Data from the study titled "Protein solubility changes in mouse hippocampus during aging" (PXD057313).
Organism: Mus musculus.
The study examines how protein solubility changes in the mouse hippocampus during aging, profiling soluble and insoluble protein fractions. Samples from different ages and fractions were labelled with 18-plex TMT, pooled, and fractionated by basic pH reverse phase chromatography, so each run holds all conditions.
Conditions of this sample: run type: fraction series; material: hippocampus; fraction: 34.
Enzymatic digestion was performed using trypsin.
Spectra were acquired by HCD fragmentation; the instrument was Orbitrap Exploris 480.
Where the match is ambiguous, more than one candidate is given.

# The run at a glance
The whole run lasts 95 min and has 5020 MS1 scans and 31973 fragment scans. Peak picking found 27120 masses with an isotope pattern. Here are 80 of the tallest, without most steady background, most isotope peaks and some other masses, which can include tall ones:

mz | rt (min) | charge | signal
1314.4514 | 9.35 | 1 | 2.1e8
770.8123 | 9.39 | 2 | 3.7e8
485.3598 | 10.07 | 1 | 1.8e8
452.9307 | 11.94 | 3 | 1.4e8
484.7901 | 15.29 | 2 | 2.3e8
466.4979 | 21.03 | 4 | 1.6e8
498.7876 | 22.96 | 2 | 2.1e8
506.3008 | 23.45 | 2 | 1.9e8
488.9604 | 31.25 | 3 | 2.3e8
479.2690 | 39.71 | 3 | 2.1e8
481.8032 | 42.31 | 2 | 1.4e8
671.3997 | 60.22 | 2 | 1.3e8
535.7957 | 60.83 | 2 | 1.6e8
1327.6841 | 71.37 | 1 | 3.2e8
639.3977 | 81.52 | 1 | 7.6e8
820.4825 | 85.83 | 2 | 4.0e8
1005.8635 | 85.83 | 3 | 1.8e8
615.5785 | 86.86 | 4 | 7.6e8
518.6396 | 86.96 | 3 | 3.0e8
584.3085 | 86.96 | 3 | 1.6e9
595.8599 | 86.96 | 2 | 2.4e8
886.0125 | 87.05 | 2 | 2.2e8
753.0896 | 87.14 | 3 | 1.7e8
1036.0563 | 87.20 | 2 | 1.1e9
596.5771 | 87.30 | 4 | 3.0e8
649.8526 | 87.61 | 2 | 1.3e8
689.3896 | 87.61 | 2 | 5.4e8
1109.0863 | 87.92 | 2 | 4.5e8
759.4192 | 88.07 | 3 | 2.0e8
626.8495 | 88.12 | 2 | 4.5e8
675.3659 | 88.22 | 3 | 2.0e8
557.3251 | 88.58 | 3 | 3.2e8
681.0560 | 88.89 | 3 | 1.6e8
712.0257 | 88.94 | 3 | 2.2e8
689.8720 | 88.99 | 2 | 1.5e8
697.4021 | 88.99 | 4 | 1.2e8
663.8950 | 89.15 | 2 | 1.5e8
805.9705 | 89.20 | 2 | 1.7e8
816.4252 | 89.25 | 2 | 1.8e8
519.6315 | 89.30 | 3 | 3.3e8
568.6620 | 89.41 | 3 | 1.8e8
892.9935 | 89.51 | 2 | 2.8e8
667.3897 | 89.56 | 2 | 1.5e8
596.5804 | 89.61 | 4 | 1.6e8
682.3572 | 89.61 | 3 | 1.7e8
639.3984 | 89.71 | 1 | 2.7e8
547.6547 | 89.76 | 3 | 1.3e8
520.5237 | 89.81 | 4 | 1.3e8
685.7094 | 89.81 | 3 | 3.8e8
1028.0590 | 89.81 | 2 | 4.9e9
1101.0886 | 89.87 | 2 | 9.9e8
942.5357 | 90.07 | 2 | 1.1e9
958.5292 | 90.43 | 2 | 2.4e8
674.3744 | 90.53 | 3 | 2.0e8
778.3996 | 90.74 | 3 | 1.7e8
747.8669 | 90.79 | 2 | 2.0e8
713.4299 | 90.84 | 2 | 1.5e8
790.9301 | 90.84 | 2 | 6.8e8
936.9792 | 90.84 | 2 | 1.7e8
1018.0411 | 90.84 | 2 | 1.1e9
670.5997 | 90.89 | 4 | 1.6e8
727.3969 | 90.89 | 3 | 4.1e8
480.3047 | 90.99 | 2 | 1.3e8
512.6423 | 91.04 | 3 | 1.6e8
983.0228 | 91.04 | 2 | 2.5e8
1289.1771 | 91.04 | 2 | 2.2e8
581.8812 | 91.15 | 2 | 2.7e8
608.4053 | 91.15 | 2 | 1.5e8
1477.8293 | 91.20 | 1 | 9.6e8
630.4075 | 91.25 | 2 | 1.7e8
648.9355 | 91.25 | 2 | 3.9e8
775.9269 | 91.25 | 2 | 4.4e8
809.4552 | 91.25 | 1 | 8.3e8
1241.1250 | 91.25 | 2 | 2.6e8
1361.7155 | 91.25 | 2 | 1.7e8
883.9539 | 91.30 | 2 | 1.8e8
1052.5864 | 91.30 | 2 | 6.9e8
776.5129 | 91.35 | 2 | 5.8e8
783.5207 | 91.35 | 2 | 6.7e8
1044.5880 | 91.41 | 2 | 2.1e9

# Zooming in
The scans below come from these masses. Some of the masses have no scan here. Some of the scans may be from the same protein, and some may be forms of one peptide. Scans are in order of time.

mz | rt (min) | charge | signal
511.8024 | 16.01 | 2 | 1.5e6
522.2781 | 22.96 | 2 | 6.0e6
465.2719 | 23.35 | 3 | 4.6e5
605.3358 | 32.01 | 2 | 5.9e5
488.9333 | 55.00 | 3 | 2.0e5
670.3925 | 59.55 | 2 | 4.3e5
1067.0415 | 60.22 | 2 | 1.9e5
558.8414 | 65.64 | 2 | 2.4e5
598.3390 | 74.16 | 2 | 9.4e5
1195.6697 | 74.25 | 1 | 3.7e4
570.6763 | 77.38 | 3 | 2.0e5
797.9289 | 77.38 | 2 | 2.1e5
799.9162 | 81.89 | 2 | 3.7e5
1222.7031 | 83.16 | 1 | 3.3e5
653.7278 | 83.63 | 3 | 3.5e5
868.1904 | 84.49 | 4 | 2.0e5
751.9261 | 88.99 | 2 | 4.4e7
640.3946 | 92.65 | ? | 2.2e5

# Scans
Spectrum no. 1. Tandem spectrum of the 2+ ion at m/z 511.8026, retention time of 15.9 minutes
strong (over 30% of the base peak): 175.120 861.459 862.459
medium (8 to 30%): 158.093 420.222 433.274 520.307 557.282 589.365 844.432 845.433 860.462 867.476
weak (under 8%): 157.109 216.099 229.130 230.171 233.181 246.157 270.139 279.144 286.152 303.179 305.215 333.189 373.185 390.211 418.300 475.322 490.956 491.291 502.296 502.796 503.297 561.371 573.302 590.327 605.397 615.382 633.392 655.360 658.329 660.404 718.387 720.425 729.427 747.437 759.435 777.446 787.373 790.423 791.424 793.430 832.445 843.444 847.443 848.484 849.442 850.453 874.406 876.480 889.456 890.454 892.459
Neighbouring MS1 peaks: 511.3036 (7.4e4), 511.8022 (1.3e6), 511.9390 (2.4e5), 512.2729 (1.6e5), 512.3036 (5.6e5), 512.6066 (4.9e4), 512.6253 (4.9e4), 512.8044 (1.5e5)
Assignment: [TMTpro]-QSLSGAR
Conf.: confident
Source protein: Protein TANC2 (Tanc2, A2A690)
Fragment ions:
157.109  y(1)-18
158.093  y(1)-17
175.120  y(1)
216.099  internal SGA
229.130  y(2)-17
246.157  y(2)
286.152  y(3)-17
303.179  y(3)
305.215  tag ion
373.185  y(4)-17
390.211  y(4)
433.274  b(1)
502.296  b(2)-18
502.796  prec-18(2+)
503.297  y(5)
520.307  b(2)
573.302  y(6)-17
590.327  y(6)
605.397  a(3)
615.382  b(3)-18
633.392  b(3)
720.425  b(4)
759.435  b(5)-18
777.446  b(5)
848.484  b(6)

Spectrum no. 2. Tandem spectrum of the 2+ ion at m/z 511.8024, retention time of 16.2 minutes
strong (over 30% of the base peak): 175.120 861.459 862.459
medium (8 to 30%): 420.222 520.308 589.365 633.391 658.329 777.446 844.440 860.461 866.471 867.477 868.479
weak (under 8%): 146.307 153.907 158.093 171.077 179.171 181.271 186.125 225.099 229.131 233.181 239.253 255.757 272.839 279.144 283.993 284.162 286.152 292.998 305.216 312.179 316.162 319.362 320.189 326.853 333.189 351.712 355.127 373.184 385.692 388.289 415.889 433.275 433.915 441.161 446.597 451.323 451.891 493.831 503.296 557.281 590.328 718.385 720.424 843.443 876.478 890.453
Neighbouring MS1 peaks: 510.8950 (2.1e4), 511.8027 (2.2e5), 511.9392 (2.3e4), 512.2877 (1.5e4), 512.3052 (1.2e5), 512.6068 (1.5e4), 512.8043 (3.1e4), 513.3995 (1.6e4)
The same precursor as scan 1 and at about the same time. Recurring here: scan 1's b(1), b(2), b(3), b(4), b(5), y(1), y(5) and y(6).
Assignment: [TMTpro]-QSLSGAR
Conf.: fairly confident
Source protein: Protein TANC2 (Tanc2, A2A690)
Fragment ions:
158.093  y(1)-17
175.120  y(1)
229.131  y(2)-17
286.152  y(3)-17
305.216  tag ion
373.184  y(4)-17
433.275  b(1)
503.296  y(5)
520.308  b(2)
590.328  y(6)
633.391  b(3)
720.424  b(4)
777.446  b(5)

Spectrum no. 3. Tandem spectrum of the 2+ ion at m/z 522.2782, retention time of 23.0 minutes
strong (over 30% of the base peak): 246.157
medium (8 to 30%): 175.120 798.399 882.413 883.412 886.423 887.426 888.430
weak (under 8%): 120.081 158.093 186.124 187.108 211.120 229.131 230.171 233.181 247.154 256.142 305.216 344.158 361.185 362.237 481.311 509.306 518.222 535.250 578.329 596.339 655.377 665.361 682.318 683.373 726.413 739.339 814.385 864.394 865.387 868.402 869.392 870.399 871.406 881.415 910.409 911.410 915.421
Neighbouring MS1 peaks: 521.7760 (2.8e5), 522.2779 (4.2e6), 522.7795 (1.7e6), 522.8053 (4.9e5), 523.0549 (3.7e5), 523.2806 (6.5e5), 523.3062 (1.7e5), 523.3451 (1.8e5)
Assignment: [TMTpro]-GFSSDAR
Conf.: confident
Source protein: Parvalbumin alpha (Pvalb, P32848)
Fragment ions:
120.081  Imm-F
158.093  y(1)-17
175.120  y(1)
229.131  y(2)-17
246.157  y(2)
305.216  tag ion
344.158  y(3)-17
361.185  y(3)
362.237  b(1)
481.311  a(2)
509.306  b(2)
518.222  y(5)-17
535.250  y(5)
578.329  b(3)-18
596.339  b(3)
655.377  a(4)
665.361  b(4)-18
682.318  y(6)
683.373  b(4)
798.399  b(5)

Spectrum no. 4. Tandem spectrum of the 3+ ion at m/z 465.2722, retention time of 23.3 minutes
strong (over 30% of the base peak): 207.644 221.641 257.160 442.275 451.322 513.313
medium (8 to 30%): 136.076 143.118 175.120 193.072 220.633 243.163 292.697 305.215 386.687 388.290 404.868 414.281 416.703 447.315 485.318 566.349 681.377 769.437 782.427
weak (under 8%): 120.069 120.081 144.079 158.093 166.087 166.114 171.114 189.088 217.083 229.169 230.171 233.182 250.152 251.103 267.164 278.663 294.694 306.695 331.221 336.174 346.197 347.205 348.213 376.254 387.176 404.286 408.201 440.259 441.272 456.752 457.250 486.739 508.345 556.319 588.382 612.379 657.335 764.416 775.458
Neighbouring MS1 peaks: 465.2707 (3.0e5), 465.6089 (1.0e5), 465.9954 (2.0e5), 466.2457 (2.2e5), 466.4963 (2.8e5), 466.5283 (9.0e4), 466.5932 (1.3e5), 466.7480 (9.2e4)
Assignment: [TMTpro]-HAVTDDK[TMTpro]
Conf.: fairly confident
Source protein: PHD finger protein 3 (Phf3, B2RQG2)
Fragment ions:
143.118  internal AV-28
171.114  internal AV
189.088  internal TD-28
217.083  internal TD
221.641  b(1)(2+)
257.160  b(2)(2+)
305.215  tag ion
306.695  b(3)(2+)
348.213  b(4)-18(2+)
414.281  a(1)
442.275  b(1)
451.322  y(1)
485.318  a(2)
513.313  b(2)
566.349  y(2)
612.379  b(3)
681.377  y(3)
764.416  y(4)-18
782.427  y(4)

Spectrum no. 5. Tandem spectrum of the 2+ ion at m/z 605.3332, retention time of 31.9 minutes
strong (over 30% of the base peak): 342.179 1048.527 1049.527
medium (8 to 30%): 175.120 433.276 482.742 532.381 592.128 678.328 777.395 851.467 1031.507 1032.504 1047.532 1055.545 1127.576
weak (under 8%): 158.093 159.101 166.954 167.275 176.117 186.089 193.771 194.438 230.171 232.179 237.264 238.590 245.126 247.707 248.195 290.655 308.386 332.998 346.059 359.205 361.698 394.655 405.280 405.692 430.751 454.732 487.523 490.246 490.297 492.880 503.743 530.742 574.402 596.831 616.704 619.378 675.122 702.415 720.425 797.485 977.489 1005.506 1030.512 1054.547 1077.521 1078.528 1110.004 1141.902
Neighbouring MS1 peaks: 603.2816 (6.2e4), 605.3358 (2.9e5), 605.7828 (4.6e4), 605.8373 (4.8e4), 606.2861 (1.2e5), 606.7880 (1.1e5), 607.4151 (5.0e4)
Assignment: [TMTpro]-QVSTMPSR
Conf.: confident
Source protein: Frmpd3 (Frmpd3, A0A3G0YW97)
Fragment ions:
158.093  y(1)-17
175.120  y(1)
245.126  y(2)-17
342.179  y(3)-17
359.205  y(3)
405.280  a(1)
433.276  b(1)
490.246  y(4)
619.378  b(3)
678.328  y(6)
702.415  b(4)-18
720.425  b(4)
777.395  y(7)
851.467  b(5)

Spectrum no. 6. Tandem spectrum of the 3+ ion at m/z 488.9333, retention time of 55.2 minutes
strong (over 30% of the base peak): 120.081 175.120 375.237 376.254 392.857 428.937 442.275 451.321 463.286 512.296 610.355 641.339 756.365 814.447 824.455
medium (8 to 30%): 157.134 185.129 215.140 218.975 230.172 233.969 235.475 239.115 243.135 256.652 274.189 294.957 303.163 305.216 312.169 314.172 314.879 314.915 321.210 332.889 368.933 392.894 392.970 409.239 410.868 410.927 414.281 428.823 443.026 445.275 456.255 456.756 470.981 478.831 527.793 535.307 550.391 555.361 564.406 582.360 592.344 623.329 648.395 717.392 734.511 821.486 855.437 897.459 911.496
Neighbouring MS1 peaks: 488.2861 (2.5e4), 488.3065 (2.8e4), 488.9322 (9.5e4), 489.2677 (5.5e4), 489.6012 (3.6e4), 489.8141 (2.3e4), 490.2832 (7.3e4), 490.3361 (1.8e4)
Assignment: [TMTpro]-ASFVDEHTVR
Conf.: confident
Source protein: Thioredoxin reductase 2, mitochondrial (Txnrd2, Q9JLT4)
Fragment ions:
120.081  Imm-F
175.120  y(1)
239.115  internal HT
256.652  y(4)(2+)
274.189  y(2)
305.216  tag ion
312.169  y(5)-18(2+)
375.237  y(3)
376.254  b(1)
445.275  b(2)-18
463.286  b(2)
512.296  y(4)
582.360  a(3)
592.344  b(3)-18
610.355  b(3)
623.329  y(5)-18
641.339  y(5)
756.365  y(6)
824.455  b(5)
855.437  y(7)

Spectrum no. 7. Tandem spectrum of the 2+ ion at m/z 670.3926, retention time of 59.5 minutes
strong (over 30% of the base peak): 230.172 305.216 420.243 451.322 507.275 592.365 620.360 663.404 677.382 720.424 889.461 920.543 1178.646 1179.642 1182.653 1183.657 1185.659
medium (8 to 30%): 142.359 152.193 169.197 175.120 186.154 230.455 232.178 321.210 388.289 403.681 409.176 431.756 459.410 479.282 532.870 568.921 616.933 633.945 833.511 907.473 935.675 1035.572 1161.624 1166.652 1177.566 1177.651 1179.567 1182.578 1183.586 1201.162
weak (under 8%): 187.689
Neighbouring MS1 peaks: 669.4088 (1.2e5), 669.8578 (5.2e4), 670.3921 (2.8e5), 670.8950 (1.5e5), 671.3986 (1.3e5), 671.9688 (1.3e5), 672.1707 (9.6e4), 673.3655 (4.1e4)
Assignment: [TMTpro]-DSLGPDK[TMTpro]
Conf.: confident
Source protein: Anillin (Anln, Q8K298)
Fragment ions:
305.216  tag ion
420.243  b(1)
451.322  y(1)
479.282  a(2)
507.275  b(2)
592.365  a(3)
620.360  b(3)
663.404  y(3)
677.382  b(4)
720.424  y(4)
833.511  y(5)
889.461  b(6)
920.543  y(6)

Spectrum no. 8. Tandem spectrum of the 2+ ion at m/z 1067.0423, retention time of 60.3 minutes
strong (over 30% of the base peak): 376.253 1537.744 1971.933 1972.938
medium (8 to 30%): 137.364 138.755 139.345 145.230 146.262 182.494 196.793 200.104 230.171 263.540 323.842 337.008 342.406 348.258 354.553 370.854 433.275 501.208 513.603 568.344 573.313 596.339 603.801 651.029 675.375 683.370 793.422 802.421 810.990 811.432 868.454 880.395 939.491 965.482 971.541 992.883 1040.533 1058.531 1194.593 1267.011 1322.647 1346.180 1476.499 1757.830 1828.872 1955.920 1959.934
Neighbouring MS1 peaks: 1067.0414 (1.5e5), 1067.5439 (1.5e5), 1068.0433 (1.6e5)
Assignment: [TMTpro]-AGYSQGATQYTQAQQAR
Conf.: confident
Source protein: Zinc finger RNA-binding protein (Zfr, O88532)
Fragment ions:
200.104  internal QA
348.258  a(1)
376.253  b(1)
433.275  b(2)
568.344  a(3)
573.313  y(5)
596.339  b(3)
683.370  b(4)
793.422  b(5)-18
802.421  y(7)
811.432  b(5)
868.454  b(6)
939.491  b(7)
965.482  y(8)
1040.533  b(8)
1058.531  prec-17(2+)
1194.593  y(10)
1322.647  y(12)
1537.744  y(14)
1757.830  y(16)

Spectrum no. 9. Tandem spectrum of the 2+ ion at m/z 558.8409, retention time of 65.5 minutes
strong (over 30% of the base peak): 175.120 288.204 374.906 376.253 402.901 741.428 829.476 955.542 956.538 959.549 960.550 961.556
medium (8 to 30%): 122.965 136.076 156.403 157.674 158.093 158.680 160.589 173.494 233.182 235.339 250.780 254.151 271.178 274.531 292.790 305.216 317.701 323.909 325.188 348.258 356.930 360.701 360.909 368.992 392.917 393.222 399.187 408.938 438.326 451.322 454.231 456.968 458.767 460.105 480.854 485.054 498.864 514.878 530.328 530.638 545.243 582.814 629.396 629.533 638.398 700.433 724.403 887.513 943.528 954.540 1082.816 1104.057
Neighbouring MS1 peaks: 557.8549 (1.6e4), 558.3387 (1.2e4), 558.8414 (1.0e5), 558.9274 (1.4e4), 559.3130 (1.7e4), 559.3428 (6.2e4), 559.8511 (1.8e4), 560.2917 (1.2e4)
Assignment: [TMTpro]-APGVAELR
Conf.: confident
Source protein: Dual specificity phosphatase 28 (Dusp28, Q8BTR5)
Fragment ions:
158.093  y(1)-17
175.120  y(1)
254.151  internal PGV
271.178  y(2)-17
288.204  y(2)
305.216  tag ion
325.188  internal PGVA
348.258  a(1)
376.253  b(1)
454.231  internal PGVAE
530.328  b(3)
629.396  b(4)
700.433  b(5)
724.403  y(7)-17
741.428  y(7)
829.476  b(6)

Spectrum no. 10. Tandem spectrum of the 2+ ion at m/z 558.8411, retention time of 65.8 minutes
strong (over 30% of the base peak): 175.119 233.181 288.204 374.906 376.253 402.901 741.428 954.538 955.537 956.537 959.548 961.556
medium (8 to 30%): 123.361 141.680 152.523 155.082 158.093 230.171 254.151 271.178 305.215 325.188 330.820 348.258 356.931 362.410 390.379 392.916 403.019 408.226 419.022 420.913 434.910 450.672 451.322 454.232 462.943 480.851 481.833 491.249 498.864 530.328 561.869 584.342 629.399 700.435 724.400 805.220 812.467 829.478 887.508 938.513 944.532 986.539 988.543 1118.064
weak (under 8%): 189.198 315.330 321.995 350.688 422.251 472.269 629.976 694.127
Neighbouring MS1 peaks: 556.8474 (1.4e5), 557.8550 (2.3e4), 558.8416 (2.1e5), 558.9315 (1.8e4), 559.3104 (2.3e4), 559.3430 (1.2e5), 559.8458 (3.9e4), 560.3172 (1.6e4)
Same precursor as scan 9 and at about the same time. Recurring here: scan 9's b(1), b(3), b(4), b(5), b(6), y(1), y(2) and y(7).
Assignment: [TMTpro]-APGVAELR
Conf.: confident
Source protein: Dual specificity phosphatase 28 (Dusp28, Q8BTR5)
Fragment ions:
158.093  y(1)-17
175.119  y(1)
254.151  internal PGV
271.178  y(2)-17
288.204  y(2)
305.215  tag ion
325.188  internal PGVA
348.258  a(1)
376.253  b(1)
454.232  internal PGVAE
530.328  b(3)
629.399  b(4)
700.435  b(5)
724.400  y(7)-17
741.428  y(7)
829.478  b(6)

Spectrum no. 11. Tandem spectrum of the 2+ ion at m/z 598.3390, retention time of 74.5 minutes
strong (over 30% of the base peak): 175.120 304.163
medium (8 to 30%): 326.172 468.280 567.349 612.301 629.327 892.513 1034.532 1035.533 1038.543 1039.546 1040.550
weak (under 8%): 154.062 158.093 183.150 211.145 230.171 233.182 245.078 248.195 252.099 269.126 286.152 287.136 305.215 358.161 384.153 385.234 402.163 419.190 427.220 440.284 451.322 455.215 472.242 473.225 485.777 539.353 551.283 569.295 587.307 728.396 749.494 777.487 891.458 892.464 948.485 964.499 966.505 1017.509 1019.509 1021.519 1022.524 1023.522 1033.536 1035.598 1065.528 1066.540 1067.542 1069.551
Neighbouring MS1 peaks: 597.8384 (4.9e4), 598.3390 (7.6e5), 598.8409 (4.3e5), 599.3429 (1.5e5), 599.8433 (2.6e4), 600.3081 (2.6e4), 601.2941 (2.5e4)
Assignment: [TMTpro]-YVPLDER
Conf.: confident
Source protein: Long-chain fatty acid transport protein 1 (Slc27a1, Q60714)
Fragment ions:
158.093  y(1)-17
175.120  y(1)
183.150  internal PL-28
211.145  internal PL
245.078  internal DE
286.152  y(2)-18
287.136  y(2)-17
304.163  y(2)
305.215  tag ion
326.172  internal PLD
358.161  internal LDE
402.163  y(3)-17
419.190  y(3)
440.284  a(1)
455.215  internal PLDE
468.280  b(1)
539.353  a(2)
567.349  b(2)
612.301  y(5)-17
629.327  y(5)
728.396  y(6)
749.494  a(4)
777.487  b(4)
892.513  b(5)

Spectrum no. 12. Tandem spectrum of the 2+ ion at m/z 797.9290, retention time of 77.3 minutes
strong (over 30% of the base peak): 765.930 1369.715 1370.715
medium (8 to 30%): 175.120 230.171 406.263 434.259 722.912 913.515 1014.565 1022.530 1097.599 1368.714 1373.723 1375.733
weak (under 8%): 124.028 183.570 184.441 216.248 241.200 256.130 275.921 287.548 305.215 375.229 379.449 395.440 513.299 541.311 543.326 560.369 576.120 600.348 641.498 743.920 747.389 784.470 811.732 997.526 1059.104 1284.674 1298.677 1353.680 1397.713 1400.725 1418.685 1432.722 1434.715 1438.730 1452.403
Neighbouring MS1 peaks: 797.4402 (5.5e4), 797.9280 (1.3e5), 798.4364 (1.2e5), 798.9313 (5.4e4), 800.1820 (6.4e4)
Assignment: [TMTpro]-EM[Oxidation]TEALGPGTIR
Conf.: confident
Source protein: Major vault protein (Mvp, Q9EQK5)
Fragment ions:
175.120  y(1)
305.215  tag ion
406.263  a(1)
434.259  b(1)
543.326  y(5)
600.348  y(6)
747.389  b(4)-64
765.930  prec-64(2+)
784.470  y(8)
913.515  y(9)
997.526  y(10)-17
1014.565  y(10)
1097.599  y(11)-64

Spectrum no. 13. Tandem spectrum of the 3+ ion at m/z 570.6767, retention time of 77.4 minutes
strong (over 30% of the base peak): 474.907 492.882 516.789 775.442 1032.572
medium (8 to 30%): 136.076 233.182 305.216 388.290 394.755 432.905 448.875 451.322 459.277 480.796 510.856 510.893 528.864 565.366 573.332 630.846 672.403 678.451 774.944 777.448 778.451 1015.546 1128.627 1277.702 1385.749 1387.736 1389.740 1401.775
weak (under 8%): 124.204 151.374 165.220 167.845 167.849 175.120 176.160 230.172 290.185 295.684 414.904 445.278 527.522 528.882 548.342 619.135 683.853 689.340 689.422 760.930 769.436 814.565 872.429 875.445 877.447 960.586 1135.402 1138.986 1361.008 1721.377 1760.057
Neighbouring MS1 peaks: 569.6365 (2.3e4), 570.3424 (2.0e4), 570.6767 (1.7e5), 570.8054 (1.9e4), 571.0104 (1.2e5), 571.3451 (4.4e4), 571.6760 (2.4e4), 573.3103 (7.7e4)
Assignment: [TMTpro]-REVVEDINK[TMTpro]
Conf.: confident
Source protein: BAG family molecular chaperone regulator 5 (Bag5, Q8CI32)
Fragment ions:
295.684  b(2)(2+)
305.216  tag ion
394.755  b(4)(2+)
451.322  y(1)
459.277  b(5)(2+)
516.789  b(6)(2+)
548.342  y(2)-17
565.366  y(2)
573.332  b(7)(2+)
672.403  b(3)-17
678.451  y(3)
1015.546  b(6)-17
1032.572  b(6)
1128.627  b(7)-17

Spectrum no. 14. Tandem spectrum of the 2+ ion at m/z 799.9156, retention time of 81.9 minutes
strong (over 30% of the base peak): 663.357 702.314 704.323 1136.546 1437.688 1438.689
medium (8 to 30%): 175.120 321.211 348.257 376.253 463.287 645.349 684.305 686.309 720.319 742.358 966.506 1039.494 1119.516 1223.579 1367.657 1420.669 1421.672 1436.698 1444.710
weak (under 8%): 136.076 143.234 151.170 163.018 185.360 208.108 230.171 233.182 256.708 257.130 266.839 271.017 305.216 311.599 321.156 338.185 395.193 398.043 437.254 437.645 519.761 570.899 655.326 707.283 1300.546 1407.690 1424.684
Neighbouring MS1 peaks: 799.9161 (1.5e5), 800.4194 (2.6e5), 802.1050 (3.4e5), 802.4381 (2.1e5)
Assignment: [TMTpro]-ASPPAESMSVYR
Conf.: confident
Source protein: Protein TANC2 (Tanc2, A2A690)
Fragment ions:
136.076  Imm-Y
175.120  y(1)
305.216  tag ion
321.156  y(2)-17
338.185  y(2)
348.257  a(1)
376.253  b(1)
395.193  internal PPAE
437.254  y(3)
463.287  b(2)
655.326  y(5)
742.358  y(6)
1039.494  y(9)
1119.516  y(10)-17
1136.546  y(10)
1223.579  y(11)

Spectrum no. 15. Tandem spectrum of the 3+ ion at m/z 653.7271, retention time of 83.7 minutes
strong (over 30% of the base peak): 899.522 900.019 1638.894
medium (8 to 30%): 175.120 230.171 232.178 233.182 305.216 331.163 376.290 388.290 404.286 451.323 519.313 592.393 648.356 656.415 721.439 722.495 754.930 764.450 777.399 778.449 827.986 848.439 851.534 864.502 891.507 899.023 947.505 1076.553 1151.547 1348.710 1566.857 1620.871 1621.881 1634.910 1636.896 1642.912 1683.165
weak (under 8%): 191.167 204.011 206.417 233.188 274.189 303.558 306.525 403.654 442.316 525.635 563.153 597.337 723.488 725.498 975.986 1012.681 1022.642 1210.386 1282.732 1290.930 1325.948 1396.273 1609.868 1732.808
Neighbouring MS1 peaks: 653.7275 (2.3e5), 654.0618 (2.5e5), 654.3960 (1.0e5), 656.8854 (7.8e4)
Assignment: [TMTpro]-VDEEAVEK[TMTpro]K[TMTpro]
Conf.: confident
Source protein: Tyrosine-protein kinase BAZ1B (Baz1b, Q9Z277)
Fragment ions:
305.216  tag ion
376.290  a(1)
404.286  b(1)
442.316  y(2)(2+)
451.323  y(1)
519.313  b(2)
648.356  b(3)
656.415  y(6)(2+)
754.930  b(8)(2+)
777.399  b(4)
778.449  y(8)(2+)
848.439  b(5)
947.505  b(6)
1076.553  b(7)

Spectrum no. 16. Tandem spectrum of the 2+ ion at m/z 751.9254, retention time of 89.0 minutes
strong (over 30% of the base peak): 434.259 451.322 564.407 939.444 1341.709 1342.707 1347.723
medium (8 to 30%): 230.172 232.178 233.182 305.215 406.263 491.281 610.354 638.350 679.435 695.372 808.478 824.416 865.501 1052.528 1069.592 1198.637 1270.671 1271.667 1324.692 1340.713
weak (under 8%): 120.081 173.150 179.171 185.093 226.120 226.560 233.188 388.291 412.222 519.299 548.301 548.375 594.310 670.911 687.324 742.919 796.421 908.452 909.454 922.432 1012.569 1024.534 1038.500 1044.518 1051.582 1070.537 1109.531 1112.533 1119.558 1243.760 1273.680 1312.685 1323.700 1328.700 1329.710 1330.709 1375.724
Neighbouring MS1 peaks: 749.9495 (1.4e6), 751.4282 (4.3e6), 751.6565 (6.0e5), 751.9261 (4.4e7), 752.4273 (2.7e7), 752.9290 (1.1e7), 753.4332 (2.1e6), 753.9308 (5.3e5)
Assignment: [TMTpro]-EGFGEDLK[TMTpro]
Conf.: confident
Source protein: Protein TANC2 (Tanc2, A2A690)
Fragment ions:
120.081  Imm-F
305.215  tag ion
406.263  a(1)
434.259  b(1)
451.322  y(1)
491.281  b(2)
564.407  y(2)
610.354  a(3)
638.350  b(3)
679.435  y(3)
695.372  b(4)
742.919  prec-18(2+)
796.421  a(5)
808.478  y(4)
824.416  b(5)
865.501  y(5)
939.444  b(6)
1012.569  y(6)
1024.534  a(7)
1051.582  y(7)-18
1052.528  b(7)
1069.592  y(7)

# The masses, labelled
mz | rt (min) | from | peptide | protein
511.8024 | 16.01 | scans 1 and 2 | [TMTpro]-QSLSGAR | Tanc2
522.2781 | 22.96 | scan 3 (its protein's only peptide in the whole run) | [TMTpro]-GFSSDAR | Pvalb (rests on one peptide)
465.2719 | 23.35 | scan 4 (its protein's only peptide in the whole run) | [TMTpro]-HAVTDDK[TMTpro] | Phf3 (rests on one peptide)
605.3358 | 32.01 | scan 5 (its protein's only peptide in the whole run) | [TMTpro]-QVSTMPSR | Frmpd3 (rests on one peptide)
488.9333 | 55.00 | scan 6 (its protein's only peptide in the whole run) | [TMTpro]-ASFVDEHTVR | Txnrd2 (rests on one peptide)
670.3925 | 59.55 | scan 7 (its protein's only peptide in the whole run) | [TMTpro]-DSLGPDK[TMTpro] | Anln (rests on one peptide)
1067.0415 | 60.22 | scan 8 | [TMTpro]-AGYSQGATQYTQAQQAR | Zfr
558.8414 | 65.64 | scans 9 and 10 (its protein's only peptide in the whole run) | [TMTpro]-APGVAELR | Dusp28 (rests on one peptide)
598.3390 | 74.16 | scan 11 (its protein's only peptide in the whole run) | [TMTpro]-YVPLDER | Slc27a1 (rests on one peptide)
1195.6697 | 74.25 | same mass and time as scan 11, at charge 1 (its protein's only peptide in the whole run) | [TMTpro]-YVPLDER | Slc27a1 (rests on one peptide)
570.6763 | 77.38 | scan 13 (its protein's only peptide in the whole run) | [TMTpro]-REVVEDINK[TMTpro] | Bag5 (rests on one peptide)
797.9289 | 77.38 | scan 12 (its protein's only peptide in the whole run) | [TMTpro]-EM[Oxidation]TEALGPGTIR | Mvp (rests on one peptide)
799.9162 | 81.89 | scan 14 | [TMTpro]-ASPPAESMSVYR | Tanc2
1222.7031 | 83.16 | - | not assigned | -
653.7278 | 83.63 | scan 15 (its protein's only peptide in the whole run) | [TMTpro]-VDEEAVEK[TMTpro]K[TMTpro] | Baz1b (rests on one peptide)
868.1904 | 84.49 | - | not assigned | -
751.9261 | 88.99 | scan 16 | [TMTpro]-EGFGEDLK[TMTpro] | Tanc2
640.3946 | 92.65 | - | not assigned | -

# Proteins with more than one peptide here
- Scans 1, 2, 14 and 16: 3 peptides of Protein TANC2 (Tanc2, A2A690). These scans cover residues 300-306, 1277-1284 and 1548-1559 of its 1994 residues.